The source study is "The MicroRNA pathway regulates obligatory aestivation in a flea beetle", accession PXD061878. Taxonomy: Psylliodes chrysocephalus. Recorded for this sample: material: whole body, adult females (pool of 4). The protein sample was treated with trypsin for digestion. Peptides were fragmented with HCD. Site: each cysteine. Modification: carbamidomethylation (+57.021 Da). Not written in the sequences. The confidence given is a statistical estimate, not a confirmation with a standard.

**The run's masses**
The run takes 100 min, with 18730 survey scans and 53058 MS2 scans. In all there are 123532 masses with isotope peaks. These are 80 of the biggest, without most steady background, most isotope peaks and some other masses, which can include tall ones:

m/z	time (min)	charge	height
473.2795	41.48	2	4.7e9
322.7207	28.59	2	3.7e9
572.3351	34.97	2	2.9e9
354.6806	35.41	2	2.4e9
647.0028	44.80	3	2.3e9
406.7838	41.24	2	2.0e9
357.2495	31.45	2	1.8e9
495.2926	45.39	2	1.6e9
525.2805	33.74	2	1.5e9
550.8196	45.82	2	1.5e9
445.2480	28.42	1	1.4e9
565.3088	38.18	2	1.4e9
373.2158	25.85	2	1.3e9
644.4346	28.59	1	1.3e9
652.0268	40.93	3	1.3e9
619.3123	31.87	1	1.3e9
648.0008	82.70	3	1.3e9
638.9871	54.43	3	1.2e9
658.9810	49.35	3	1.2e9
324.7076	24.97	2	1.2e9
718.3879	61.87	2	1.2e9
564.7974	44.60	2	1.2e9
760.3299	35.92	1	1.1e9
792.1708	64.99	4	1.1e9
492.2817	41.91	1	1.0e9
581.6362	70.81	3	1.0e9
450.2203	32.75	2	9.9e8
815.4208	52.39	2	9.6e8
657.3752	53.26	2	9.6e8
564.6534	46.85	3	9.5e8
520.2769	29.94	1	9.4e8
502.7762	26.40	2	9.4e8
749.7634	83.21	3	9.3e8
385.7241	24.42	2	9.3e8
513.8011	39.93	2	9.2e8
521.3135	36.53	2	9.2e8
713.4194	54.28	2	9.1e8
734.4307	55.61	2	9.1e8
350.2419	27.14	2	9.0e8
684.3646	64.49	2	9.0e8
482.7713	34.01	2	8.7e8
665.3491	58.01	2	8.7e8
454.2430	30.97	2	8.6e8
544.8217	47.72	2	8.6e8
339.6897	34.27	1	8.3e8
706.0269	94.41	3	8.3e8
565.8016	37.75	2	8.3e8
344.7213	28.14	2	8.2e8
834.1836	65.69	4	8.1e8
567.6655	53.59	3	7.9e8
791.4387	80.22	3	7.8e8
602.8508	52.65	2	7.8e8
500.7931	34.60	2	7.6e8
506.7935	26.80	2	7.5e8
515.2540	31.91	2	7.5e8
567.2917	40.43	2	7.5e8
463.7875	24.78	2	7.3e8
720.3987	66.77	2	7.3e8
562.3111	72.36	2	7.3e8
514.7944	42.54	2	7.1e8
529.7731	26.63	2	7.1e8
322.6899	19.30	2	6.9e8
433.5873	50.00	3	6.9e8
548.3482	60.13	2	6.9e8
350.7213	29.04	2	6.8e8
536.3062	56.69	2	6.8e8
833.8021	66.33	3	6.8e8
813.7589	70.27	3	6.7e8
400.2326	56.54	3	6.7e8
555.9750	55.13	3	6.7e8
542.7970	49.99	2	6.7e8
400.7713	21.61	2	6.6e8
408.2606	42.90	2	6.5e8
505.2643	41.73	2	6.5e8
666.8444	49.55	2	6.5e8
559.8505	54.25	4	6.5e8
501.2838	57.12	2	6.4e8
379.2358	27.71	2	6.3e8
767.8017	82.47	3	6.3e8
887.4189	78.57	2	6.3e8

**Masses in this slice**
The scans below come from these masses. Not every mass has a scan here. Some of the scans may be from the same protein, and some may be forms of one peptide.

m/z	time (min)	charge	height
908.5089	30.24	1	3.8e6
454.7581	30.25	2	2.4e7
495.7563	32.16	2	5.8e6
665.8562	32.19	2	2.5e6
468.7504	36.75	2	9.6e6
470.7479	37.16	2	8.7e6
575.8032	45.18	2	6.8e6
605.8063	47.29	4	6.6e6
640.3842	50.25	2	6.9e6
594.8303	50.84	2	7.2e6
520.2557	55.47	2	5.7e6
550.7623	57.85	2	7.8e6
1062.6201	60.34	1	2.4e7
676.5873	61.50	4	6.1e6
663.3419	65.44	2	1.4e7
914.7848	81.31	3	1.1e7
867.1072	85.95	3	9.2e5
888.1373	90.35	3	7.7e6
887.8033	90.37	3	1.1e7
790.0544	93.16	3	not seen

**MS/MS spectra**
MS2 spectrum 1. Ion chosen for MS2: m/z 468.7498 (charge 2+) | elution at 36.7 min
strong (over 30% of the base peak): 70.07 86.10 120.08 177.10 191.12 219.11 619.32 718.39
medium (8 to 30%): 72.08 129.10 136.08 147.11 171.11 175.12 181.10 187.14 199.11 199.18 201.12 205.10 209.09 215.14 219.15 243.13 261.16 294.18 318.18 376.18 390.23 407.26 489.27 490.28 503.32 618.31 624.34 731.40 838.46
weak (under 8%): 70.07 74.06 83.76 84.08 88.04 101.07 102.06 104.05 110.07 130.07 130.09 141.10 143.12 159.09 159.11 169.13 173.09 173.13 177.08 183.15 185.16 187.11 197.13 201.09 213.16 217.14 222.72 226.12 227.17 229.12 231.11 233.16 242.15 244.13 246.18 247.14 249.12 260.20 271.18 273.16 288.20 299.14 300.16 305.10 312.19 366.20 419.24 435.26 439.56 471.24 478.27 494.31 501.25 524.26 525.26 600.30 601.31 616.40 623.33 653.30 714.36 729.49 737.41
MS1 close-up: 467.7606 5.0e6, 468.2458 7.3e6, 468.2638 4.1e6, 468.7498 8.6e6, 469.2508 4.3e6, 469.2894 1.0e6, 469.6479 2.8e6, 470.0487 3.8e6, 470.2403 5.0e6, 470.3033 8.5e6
Sequence: GFLELDNK selected as M+1 - 90%
Labelled peaks: 147.11: y1; 261.16: y2; 376.18: y3; 489.27: y4; 618.31: y5; 731.40: y6; 366.20: y6²⁺; 205.10: b2; 318.18: b3; 129.10: y1-H2O; 130.09: y1-NH3; 244.13: y2-NH3; 600.30: y5-H2O; 714.36: y6-NH3; 177.10: a2; 84.08: immonium K-NH3; 86.10: immonium L/I; 88.04: immonium D; 102.06: immonium E; 120.08: immonium F; 601.31: y5-H2O iso1

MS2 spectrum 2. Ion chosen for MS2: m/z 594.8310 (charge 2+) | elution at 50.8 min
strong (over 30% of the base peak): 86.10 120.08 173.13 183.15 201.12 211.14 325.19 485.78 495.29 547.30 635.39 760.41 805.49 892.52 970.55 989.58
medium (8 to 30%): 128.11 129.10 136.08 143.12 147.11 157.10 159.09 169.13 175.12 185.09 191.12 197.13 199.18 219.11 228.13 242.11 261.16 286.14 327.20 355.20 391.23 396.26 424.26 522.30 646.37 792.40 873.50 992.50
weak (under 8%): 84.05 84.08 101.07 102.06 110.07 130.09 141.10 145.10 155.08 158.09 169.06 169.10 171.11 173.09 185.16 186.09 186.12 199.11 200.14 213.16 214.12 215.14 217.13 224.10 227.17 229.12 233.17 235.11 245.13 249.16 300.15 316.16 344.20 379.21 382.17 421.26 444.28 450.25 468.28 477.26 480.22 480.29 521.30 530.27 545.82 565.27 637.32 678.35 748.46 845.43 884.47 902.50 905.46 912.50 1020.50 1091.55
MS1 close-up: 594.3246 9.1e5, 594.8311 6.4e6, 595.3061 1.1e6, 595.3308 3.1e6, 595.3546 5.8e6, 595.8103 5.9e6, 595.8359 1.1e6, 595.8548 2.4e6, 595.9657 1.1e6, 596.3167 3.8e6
Sequence: FAPLNVPFQR - 99%
Labelled peaks: 175.12: y1; 450.25: y3; 547.30: y4; 646.37: y5; 760.41: y6; 873.50: y7; 970.55: y8; 485.78: y8²⁺; 521.30: y9²⁺; 219.11: b2; 316.16: b3; 158.09: y1-NH3; 530.27: y4-NH3; 477.26: y8-NH3²⁺; 191.12: a2; 325.19: int(PLN); 327.20: int(LNV); 344.20: int(VPF); 424.26: int(PLNV); 84.05: immonium Q-NH3; 86.10: immonium L/I; 101.07: immonium Q; 120.08: immonium F
Probable second peptide in the scan: VTPSGIITFVR/2 at m/z 595.35, with 201.12: b2; 421.26: y3; 522.30: y4; 635.39: y5; 805.49: y7; 892.52: y8; 989.58: y9

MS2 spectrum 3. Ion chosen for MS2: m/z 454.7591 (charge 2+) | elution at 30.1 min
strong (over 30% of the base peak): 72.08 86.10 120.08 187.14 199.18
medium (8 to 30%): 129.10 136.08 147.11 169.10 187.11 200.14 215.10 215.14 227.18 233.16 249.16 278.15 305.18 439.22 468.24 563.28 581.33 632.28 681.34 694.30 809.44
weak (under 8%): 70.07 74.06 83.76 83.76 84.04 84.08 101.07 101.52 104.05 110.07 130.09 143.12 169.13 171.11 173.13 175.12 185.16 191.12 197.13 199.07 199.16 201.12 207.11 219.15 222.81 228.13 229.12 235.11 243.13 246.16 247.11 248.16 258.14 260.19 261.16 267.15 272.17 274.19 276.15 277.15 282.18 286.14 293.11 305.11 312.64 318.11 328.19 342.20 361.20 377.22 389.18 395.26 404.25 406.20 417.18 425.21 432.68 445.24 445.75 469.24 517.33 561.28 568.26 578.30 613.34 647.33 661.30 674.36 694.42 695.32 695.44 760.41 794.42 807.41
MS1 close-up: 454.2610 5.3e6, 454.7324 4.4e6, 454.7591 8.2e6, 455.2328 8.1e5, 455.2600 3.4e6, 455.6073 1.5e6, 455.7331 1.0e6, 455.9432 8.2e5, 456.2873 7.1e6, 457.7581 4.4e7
Sequence: LILEYEK selected as M+1 - 90%
Labelled peaks: 147.11: y1; 276.15: y2; 439.22: y3; 568.26: y4; 681.34: y5; 794.42: y6; 227.18: b2; 129.10: y1-H2O; 130.09: y1-NH3; 258.14: y2-H2O; 199.18: a2; 445.75: prec-NH3²⁺; 406.20: int(LEY); 84.04: immonium E-H2O; 84.08: immonium K-NH3; 86.10: immonium L/I; 136.08: immonium Y

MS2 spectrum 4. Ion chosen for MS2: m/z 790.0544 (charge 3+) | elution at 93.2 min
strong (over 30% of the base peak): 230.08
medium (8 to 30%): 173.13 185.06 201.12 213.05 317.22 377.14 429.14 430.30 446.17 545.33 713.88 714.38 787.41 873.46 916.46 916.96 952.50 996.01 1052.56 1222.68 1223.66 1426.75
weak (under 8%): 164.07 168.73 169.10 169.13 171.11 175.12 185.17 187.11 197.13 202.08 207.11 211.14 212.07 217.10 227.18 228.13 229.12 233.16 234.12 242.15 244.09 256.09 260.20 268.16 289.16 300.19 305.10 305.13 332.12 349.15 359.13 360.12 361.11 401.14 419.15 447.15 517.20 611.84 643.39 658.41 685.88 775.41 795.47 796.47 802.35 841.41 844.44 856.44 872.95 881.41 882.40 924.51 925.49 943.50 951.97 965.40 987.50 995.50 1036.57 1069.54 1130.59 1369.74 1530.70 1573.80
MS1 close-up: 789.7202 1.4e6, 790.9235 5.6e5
Sequence: not identified

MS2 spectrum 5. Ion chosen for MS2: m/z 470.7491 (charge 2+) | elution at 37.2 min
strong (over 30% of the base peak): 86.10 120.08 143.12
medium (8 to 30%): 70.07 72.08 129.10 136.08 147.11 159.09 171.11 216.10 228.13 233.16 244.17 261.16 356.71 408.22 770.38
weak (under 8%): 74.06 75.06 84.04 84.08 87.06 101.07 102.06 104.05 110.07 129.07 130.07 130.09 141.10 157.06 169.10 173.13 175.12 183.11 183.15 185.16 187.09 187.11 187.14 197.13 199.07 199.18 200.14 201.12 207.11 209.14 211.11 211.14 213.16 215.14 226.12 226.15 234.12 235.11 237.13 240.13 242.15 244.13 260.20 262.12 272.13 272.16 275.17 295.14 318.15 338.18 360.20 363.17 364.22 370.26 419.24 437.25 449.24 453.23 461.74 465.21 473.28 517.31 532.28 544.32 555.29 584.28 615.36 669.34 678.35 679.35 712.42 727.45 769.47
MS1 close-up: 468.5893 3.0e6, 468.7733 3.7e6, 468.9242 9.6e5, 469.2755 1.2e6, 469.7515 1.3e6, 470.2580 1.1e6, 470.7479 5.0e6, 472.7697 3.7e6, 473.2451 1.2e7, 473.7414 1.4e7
Sequence: GITNFFNK - 99%
Labelled peaks: 147.11: y1; 261.16: y2; 408.22: y3; 555.29: y4; 669.34: y5; 770.38: y6; 171.11: b2; 272.16: b3; 129.10: y1-H2O; 130.09: y1-NH3; 244.13: y2-NH3; 143.12: a2; 244.17: a3; 461.74: prec-H2O²⁺; 187.14: int(IT-CO); 197.13: int(IT-H2O); 215.14: int(IT); 216.10: int(TN); 234.12: int(NF-CO); 262.12: int(NF); 295.14: int(FF); 363.17: int(TNF); 74.06: immonium T; 84.08: immonium K-NH3; 86.10: immonium L/I; 87.06: immonium N; 120.08: immonium F

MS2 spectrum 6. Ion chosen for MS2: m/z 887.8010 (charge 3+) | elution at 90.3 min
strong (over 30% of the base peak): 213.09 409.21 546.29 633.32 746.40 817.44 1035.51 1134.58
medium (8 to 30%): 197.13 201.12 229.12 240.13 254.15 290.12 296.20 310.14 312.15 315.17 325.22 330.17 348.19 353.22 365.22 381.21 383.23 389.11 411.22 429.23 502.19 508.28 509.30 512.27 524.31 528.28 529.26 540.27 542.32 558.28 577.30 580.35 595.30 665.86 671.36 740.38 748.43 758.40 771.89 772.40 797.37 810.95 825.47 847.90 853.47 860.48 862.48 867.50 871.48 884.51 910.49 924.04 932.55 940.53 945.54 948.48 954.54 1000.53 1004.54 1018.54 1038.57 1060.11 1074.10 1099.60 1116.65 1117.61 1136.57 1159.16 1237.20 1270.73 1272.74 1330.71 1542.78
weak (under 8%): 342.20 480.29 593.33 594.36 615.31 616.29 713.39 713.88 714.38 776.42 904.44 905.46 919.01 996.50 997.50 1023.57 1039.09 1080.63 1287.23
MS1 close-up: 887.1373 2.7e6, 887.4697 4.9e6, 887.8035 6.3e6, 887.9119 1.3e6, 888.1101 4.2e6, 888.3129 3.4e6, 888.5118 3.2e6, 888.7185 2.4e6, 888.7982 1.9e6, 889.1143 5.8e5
Sequence: LDLSLESIFVPDPVVSMAISPTNSK selected as M+2 - 99%
Labelled peaks: 348.19: y3; 546.29: y5; 633.32: y6; 746.40: y7; 817.44: y8; 948.48: y9; 1035.51: y10; 1134.58: y11; 1330.71: y13; 665.86: y13²⁺; 1542.78: y15; 771.89: y15²⁺; 229.12: b2; 342.20: b3; 429.23: b4; 542.32: b5; 671.36: b6; 758.40: b7; 871.48: b8; 1018.54: b9; 1117.61: b10; 528.28: y5-H2O; 529.26: y5-NH3; 615.31: y6-H2O; 616.29: y6-NH3; 411.22: b4-H2O; 524.31: b5-H2O; 740.38: b7-H2O; 853.47: b8-H2O; 1000.53: b9-H2O; 1099.60: b10-H2O; 201.12: a2; 197.13: int(VP); 213.09: int(PD); 290.12: int(SMA); 296.20: int(PVV); 310.14: int(PDP); 312.15: int(VPD); 330.17: int(SLE); 383.23: int(PVVS); 409.21: int(VPDP); 508.28: int(PDPVV); 772.40: y15²⁺ iso1

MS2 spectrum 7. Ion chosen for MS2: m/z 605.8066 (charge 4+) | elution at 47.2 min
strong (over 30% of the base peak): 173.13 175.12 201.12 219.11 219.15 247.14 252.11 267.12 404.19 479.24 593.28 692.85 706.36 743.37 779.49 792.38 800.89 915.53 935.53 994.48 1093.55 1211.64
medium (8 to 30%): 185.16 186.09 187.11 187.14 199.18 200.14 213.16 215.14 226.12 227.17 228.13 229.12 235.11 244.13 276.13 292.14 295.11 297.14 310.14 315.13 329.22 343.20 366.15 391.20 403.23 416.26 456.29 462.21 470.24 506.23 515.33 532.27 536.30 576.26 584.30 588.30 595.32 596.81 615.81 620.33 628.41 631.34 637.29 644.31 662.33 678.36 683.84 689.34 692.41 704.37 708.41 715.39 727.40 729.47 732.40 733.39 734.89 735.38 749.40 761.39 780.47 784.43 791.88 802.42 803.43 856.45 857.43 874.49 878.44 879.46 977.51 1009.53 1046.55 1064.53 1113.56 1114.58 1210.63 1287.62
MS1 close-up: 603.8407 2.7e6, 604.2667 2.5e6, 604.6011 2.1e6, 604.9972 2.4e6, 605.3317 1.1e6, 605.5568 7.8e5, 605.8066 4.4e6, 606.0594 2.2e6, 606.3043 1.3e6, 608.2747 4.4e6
Sequence: NHNINIIDTPGHVDFTVEVER selected as M+1 - 99%
Labelled peaks: 175.12: y1; 403.23: y3; 532.27: y4; 631.34: y5; 879.46: y7; 994.48: y8; 1093.55: y9; 615.81: y10²⁺; 644.31: y11²⁺; 692.85: y12²⁺; 743.37: y13²⁺; 800.89: y14²⁺; 857.43: y15²⁺; 252.11: b2; 366.15: b3; 479.24: b4; 593.28: b5; 297.14: b5²⁺; 706.36: b6; 683.84: y12-H2O²⁺; 791.88: y14-H2O²⁺; 792.38: y14-NH3²⁺; 462.21: b4-NH3; 576.26: b5-NH3; 689.34: b6-NH3; 802.42: b7-NH3; 704.37: b13-H2O²⁺; 292.14: int(PGH); 506.23: int(PGHVD)

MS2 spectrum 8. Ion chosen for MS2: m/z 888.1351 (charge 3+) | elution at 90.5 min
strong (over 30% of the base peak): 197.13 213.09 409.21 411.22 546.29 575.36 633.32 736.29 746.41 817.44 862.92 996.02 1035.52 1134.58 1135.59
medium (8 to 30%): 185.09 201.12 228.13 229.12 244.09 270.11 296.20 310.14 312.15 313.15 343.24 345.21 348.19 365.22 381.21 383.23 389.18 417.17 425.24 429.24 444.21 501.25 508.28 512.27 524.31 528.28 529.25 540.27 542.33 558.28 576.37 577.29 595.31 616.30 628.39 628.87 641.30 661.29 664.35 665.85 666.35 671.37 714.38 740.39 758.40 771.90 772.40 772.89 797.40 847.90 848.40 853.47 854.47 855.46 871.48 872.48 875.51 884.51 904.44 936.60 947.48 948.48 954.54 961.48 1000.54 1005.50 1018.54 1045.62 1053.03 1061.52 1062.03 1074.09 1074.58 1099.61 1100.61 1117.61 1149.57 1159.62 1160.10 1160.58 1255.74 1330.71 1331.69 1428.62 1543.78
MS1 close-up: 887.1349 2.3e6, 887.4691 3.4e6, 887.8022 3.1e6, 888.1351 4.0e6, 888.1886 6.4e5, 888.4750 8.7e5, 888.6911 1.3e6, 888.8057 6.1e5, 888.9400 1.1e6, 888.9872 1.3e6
Sequence: LDLSLESIFVPDPVVSMAISPTNSK selected as M+3 - 99%
Labelled peaks: 348.19: y3; 546.29: y5; 633.32: y6; 746.41: y7; 817.44: y8; 948.48: y9; 1035.52: y10; 1134.58: y11; 1330.71: y13; 665.85: y13²⁺; 771.90: y15²⁺; 229.12: b2; 429.24: b4; 542.33: b5; 671.37: b6; 758.40: b7; 871.48: b8; 1018.54: b9; 1117.61: b10; 528.28: y5-H2O; 529.25: y5-NH3; 616.30: y6-NH3; 714.38: y14-H2O²⁺; 411.22: b4-H2O; 524.31: b5-H2O; 740.39: b7-H2O; 853.47: b8-H2O; 1000.54: b9-H2O; 1099.61: b10-H2O; 201.12: a2; 185.09: int(SP); 197.13: int(VP); 213.09: int(PD); 296.20: int(PVV); 310.14: int(PDP); 312.15: int(VPD); 313.15: int(PTN); 409.21: int(VPDP); 508.28: int(PDPVV); 595.31: int(PDPVVS); 666.35: y13²⁺ iso1; 772.40: y15²⁺ iso1; 854.47: b8-H2O iso1; 1100.61: b10-H2O iso1; 1135.59: y11 iso1

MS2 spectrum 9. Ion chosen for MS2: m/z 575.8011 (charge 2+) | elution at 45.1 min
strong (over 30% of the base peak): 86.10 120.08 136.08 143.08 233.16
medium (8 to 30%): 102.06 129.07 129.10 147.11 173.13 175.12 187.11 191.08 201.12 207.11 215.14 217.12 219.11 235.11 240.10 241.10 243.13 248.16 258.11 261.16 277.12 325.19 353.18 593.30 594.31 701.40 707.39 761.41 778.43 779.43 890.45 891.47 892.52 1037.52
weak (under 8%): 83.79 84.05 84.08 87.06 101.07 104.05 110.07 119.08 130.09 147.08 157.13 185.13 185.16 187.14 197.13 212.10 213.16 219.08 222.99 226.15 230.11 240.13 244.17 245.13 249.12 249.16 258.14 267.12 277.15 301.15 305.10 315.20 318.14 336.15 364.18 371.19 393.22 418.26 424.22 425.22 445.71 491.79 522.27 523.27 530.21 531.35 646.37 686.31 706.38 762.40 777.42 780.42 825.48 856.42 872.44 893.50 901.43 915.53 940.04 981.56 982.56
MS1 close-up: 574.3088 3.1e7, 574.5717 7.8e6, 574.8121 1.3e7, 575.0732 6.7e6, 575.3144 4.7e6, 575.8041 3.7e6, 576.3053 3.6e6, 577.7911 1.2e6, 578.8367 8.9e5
Sequence: IFEDDLGITK - 99%
Labelled peaks: 147.11: y1; 248.16: y2; 418.26: y4; 531.35: y5; 646.37: y6; 761.41: y7; 890.45: y8; 1037.52: y9; 261.16: b2; 129.10: y1-H2O; 130.09: y1-NH3; 872.44: y8-H2O; 233.16: a2; 84.05: immonium E-H2O; 84.08: immonium K-NH3; 86.10: immonium L/I; 102.06: immonium E; 120.08: immonium F

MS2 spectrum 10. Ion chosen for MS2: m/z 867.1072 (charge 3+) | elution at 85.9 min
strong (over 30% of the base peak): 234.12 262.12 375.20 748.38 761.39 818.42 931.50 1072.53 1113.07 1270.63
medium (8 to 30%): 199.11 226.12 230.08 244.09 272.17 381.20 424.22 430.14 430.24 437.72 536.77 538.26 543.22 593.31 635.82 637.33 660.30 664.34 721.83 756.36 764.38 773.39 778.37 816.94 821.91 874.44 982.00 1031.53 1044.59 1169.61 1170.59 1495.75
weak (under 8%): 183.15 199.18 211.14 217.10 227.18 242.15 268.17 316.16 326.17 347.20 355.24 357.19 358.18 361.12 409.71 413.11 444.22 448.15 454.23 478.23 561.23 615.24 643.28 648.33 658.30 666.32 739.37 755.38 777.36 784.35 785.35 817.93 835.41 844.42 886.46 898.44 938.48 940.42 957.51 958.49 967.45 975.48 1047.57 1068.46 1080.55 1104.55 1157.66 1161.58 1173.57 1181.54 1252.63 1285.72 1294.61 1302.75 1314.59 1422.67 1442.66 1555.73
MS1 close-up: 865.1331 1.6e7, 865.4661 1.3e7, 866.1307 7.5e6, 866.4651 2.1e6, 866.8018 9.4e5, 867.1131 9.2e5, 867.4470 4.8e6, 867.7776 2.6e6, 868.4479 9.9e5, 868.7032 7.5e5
Sequence: DNMSIVLIAFPGAPTPTPEAVMAEK - 99%
Labelled peaks: 478.23: y4; 874.44: y8; 437.72: y8²⁺; 975.48: y9; 1072.53: y10; 536.77: y10²⁺; 1173.57: y11; 1270.63: y12; 635.82: y12²⁺; 1495.75: y15; 748.38: y15²⁺; 821.91: y16²⁺; 230.08: b2; 361.12: b3; 448.15: b4; 561.23: b5; 660.30: b6; 773.39: b7; 886.46: b8; 957.51: b9; 316.16: y6-NH3²⁺; 1252.63: y12-H2O; 739.37: y15-H2O²⁺; 430.14: b4-H2O; 543.22: b5-H2O; 643.28: b6-NH3; 755.38: b7-H2O; 756.36: b7-NH3; 226.12: int(PGA); 424.22: int(PGAPT)

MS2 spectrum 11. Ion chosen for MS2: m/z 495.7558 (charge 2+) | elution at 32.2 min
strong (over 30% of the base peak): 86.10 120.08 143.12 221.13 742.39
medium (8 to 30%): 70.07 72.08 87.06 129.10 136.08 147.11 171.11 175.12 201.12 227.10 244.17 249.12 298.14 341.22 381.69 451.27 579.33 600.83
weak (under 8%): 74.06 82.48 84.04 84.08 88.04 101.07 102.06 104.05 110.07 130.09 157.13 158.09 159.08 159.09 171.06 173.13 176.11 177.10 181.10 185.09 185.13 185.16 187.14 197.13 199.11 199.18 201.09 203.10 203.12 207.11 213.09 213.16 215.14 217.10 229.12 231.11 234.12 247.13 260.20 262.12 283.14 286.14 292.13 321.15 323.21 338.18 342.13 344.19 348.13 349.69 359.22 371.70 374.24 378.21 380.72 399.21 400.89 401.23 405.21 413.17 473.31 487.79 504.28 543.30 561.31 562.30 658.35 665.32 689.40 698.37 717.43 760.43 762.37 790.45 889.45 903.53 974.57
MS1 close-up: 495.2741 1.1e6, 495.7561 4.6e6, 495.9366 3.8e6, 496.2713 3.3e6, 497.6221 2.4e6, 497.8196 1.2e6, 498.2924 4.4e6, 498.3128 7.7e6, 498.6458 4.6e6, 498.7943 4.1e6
Sequence: TFYQIYR - 99%
Labelled peaks: 175.12: y1; 338.18: y2; 451.27: y3; 579.33: y4; 742.39: y5; 371.70: y5²⁺; 889.45: y6; 249.12: b2; 158.09: y1-NH3; 321.15: y2-NH3; 561.31: y4-H2O; 562.30: y4-NH3; 231.11: b2-H2O; 74.06: a1; 221.13: a2; 292.13: int(YQ); 405.21: int(YQI); 84.04: immonium Q-NH3; 86.10: immonium L/I; 101.07: immonium Q; 120.08: immonium F; 136.08: immonium Y
Probable second peptide in the scan: GLDPEALTGKYPPK/3 at m/z 495.94, with 147.11: y1; 171.11: b2; 244.17: y2; 286.14: b3; 341.22: y3; 504.28: y4; 903.53: y8; 974.57: y9

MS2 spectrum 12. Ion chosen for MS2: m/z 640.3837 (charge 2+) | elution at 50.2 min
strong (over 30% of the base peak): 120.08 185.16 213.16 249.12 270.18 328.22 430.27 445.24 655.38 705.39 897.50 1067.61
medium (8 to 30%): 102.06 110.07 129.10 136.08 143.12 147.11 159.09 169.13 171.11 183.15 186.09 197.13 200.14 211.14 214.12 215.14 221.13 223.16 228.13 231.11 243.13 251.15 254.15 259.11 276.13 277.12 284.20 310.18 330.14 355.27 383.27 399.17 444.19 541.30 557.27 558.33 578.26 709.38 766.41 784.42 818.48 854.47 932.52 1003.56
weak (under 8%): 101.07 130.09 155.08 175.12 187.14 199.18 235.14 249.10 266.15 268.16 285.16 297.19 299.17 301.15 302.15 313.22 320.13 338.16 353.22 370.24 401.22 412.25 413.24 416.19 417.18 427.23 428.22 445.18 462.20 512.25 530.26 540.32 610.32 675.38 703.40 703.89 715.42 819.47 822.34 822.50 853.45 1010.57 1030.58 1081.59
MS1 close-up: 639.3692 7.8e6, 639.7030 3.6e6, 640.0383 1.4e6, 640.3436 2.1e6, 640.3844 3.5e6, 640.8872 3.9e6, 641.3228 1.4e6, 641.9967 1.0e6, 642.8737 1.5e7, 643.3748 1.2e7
Sequence: VIGILEPLPSNK - 99%
Labelled peaks: 147.11: y1; 445.24: y4; 655.38: y6; 784.42: y7; 897.50: y8; 1067.61: y10; 213.16: b2; 270.18: b3; 383.27: b4; 129.10: y1-H2O; 130.09: y1-NH3; 427.23: y4-H2O; 428.22: y4-NH3; 540.32: y5-H2O; 541.30: y5-NH3; 766.41: y7-H2O; 185.16: a2; 355.27: a4; 284.20: int(IGI); 413.24: int(GILE); 102.06: immonium E

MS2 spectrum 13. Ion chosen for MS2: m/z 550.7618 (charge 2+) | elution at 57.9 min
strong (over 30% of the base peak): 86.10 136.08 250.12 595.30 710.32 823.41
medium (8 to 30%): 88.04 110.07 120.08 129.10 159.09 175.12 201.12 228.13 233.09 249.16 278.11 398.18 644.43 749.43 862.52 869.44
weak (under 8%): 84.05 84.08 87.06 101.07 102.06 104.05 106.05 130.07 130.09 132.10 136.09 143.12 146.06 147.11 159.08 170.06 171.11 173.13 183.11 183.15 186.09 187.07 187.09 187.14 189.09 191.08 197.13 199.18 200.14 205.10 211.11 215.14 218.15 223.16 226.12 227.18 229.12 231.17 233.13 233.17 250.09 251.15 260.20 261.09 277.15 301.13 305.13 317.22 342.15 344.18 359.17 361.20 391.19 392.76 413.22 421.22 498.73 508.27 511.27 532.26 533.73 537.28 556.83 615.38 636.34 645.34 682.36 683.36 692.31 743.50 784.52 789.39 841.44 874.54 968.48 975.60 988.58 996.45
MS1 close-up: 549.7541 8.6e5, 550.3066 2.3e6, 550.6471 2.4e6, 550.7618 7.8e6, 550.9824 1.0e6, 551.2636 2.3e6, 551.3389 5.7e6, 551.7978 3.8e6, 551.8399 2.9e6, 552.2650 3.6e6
Sequence: NYLDSFWR - 99%
Labelled peaks: 175.12: y1; 361.20: y2; 508.27: y3; 595.30: y4; 710.32: y5; 823.41: y6; 278.11: b2; 391.19: b3; 692.31: y5-H2O; 261.09: b2-NH3; 87.06: a1; 250.12: a2; 201.12: int(LD-CO); 229.12: int(LD); 249.16: int(YL-CO); 277.15: int(YL); 86.10: immonium L/I; 88.04: immonium D; 120.08: immonium F; 136.08: immonium Y; 159.09: immonium W

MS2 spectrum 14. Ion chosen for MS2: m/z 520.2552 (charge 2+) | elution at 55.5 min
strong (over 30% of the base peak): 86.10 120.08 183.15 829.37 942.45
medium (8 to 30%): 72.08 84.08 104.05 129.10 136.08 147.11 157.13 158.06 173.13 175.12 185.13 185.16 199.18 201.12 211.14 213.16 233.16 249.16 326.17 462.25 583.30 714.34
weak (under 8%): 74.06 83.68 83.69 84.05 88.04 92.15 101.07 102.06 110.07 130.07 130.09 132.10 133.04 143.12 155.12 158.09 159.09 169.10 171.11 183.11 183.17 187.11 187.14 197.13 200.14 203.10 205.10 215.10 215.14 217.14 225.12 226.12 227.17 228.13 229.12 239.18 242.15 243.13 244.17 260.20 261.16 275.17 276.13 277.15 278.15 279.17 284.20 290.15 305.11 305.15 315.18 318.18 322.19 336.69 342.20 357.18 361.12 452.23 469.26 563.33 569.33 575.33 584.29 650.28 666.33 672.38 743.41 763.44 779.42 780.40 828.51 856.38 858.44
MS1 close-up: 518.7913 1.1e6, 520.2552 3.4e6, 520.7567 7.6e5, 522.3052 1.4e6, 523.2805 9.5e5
Sequence: PLDMNFFR - 99%
Labelled peaks: 175.12: y1; 322.19: y2; 469.26: y3; 583.30: y4; 714.34: y5; 829.37: y6; 942.45: y7; 211.14: b2; 326.17: b3; 158.09: y1-NH3; 452.23: y3-NH3; 183.15: a2; 201.12: int(LD-CO); 229.12: int(LD); 361.12: int(DMN); 86.10: immonium L/I; 88.04: immonium D; 104.05: immonium M; 120.08: immonium F

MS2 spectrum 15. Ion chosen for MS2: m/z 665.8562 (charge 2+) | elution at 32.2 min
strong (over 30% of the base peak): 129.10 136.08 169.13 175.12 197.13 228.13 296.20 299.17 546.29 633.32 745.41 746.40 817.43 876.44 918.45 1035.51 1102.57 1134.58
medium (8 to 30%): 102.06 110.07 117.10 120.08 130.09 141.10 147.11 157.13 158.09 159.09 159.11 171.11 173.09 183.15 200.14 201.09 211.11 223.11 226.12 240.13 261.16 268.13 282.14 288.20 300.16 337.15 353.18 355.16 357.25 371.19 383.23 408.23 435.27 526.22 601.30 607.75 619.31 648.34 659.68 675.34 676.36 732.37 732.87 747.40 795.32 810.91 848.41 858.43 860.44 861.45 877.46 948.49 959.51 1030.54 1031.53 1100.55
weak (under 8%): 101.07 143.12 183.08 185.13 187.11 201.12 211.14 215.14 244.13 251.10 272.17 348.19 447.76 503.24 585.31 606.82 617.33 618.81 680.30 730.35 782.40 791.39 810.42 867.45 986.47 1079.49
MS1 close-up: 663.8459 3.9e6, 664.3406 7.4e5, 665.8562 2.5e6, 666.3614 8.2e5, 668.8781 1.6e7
Sequence: PVVSMAISPTNSK - 95%
Labelled peaks: 147.11: y1; 348.19: y3; 546.29: y5; 633.32: y6; 746.40: y7; 948.49: y9; 1035.51: y10; 1134.58: y11; 617.33: y12²⁺; 197.13: b2; 296.20: b3; 383.23: b4; 585.31: b6; 129.10: y1-H2O; 130.09: y1-NH3; 169.13: a2

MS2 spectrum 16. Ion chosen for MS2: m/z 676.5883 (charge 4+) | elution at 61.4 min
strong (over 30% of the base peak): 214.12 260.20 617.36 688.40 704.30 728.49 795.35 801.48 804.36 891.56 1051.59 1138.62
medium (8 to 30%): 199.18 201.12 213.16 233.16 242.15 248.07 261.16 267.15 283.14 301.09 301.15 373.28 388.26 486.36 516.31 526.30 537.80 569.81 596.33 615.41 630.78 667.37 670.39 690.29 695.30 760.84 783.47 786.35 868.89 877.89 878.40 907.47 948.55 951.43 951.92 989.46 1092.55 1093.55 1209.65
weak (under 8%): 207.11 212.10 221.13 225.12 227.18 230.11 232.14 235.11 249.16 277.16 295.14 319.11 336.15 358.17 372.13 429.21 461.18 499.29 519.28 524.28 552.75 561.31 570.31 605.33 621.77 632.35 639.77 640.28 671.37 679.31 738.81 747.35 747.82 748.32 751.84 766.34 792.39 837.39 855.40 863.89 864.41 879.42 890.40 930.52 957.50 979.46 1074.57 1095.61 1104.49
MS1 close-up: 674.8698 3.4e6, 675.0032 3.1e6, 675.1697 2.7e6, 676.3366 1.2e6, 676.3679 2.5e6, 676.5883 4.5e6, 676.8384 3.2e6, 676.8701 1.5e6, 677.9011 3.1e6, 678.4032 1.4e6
Sequence: LQDGAHHMVDSSELSFFLATQGAIK selected as M+1 - 99%
Labelled peaks: 260.20: y2; 388.26: y4; 516.31: y5; 617.36: y6; 688.40: y7; 801.48: y8; 948.55: y9; 1095.61: y10; 242.15: b2; 890.40: b8; 989.46: b9; 1104.49: b10; 552.75: b10²⁺; 639.77: b12²⁺; 704.30: b13²⁺; 760.84: b14²⁺; 804.36: b15²⁺; 877.89: b16²⁺; 951.43: b17²⁺; 499.29: y5-NH3; 670.39: y7-H2O; 671.37: y7-NH3; 783.47: y8-H2O; 225.12: b2-NH3; 630.78: b12-H2O²⁺; 695.30: b13-H2O²⁺; 751.84: b14-H2O²⁺; 795.35: b15-H2O²⁺; 868.89: b16-H2O²⁺; 201.12: int(LS); 207.11: int(SF-CO); 212.10: int(TQ-H2O); 230.11: int(TQ); 233.16: int(FL-CO); 235.11: int(SF); 261.16: int(FL); 267.15: int(FF-CO); 283.14: int(ATQ-H2O); 295.14: int(FF); 301.15: int(ATQ); 358.17: int(ATQG); 640.28: b12²⁺ iso1; 878.40: b16²⁺ iso1

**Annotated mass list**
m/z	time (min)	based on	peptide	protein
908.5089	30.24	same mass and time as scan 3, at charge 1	LILEYEK selected as M+1	Elongation factor G, mitochondrial (A0A9P0DBA2)
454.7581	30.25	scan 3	LILEYEK selected as M+1	Elongation factor G, mitochondrial (A0A9P0DBA2)
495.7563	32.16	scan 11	TFYQIYR	PPM-type phosphatase domain-containing protein (A0A9P0GIQ8)
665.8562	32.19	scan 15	PVVSMAISPTNSK	Elongation factor G, mitochondrial (A0A9P0DBA2)
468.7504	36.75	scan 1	GFLELDNK selected as M+1	PPM-type phosphatase domain-containing protein (A0A9P0GIQ8)
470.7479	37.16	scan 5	GITNFFNK	Calpain catalytic domain-containing protein (A0A9P0CW65)
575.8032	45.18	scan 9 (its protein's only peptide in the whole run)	IFEDDLGITK	RWD domain-containing protein (A0A9P0GEJ0) (rests on one peptide)
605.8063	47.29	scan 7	NHNINIIDTPGHVDFTVEVER selected as M+1	Elongation factor G, mitochondrial (A0A9P0DBA2)
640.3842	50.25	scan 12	VIGILEPLPSNK	Elongation factor G, mitochondrial (A0A9P0DBA2)
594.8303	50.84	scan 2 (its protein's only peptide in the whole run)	FAPLNVPFQR	Acyltransferase (A0A9P0GJS0) (rests on one peptide)
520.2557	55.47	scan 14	PLDMNFFR	Calpain catalytic domain-containing protein (A0A9P0CW65)
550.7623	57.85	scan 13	NYLDSFWR	Calpain catalytic domain-containing protein (A0A9P0CW65)
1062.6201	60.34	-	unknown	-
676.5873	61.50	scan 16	LQDGAHHMVDSSELSFFLATQGAIK selected as M+1	Elongation factor G, mitochondrial (A0A9P0DBA2)
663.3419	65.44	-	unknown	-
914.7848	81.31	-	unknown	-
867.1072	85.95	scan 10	DNMSIVLIAFPGAPTPTPEAVMAEK	PPM-type phosphatase domain-containing protein (A0A9P0GIQ8)
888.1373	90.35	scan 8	LDLSLESIFVPDPVVSMAISPTNSK selected as M+3	Elongation factor G, mitochondrial (A0A9P0DBA2)
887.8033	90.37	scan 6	LDLSLESIFVPDPVVSMAISPTNSK selected as M+2	Elongation factor G, mitochondrial (A0A9P0DBA2)
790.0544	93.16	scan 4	unknown	-

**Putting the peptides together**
- Scans 1, 10 and 11: 3 peptides of PPM-type phosphatase domain-containing protein (PSYICH_LOCUS10926, A0A9P0GIQ8). These scans cover residues 96-103, 274-298 and 319-325 of its 371 residues.
- Scans 3, 6, 7, 8, 12, 15 and 16: 6 peptides of Elongation factor G, mitochondrial (PSYICH_LOCUS13301, A0A9P0DBA2). These scans cover residues 106-126, 428-452, 543-554, 602-626 and 722-728 of its 743 residues.
- Scans 5, 13 and 14: 3 peptides of Calpain catalytic domain-containing protein (PSYICH_LOCUS6210, A0A9P0CW65). These scans cover residues 596-603, 664-671 and 865-872 of its 875 residues.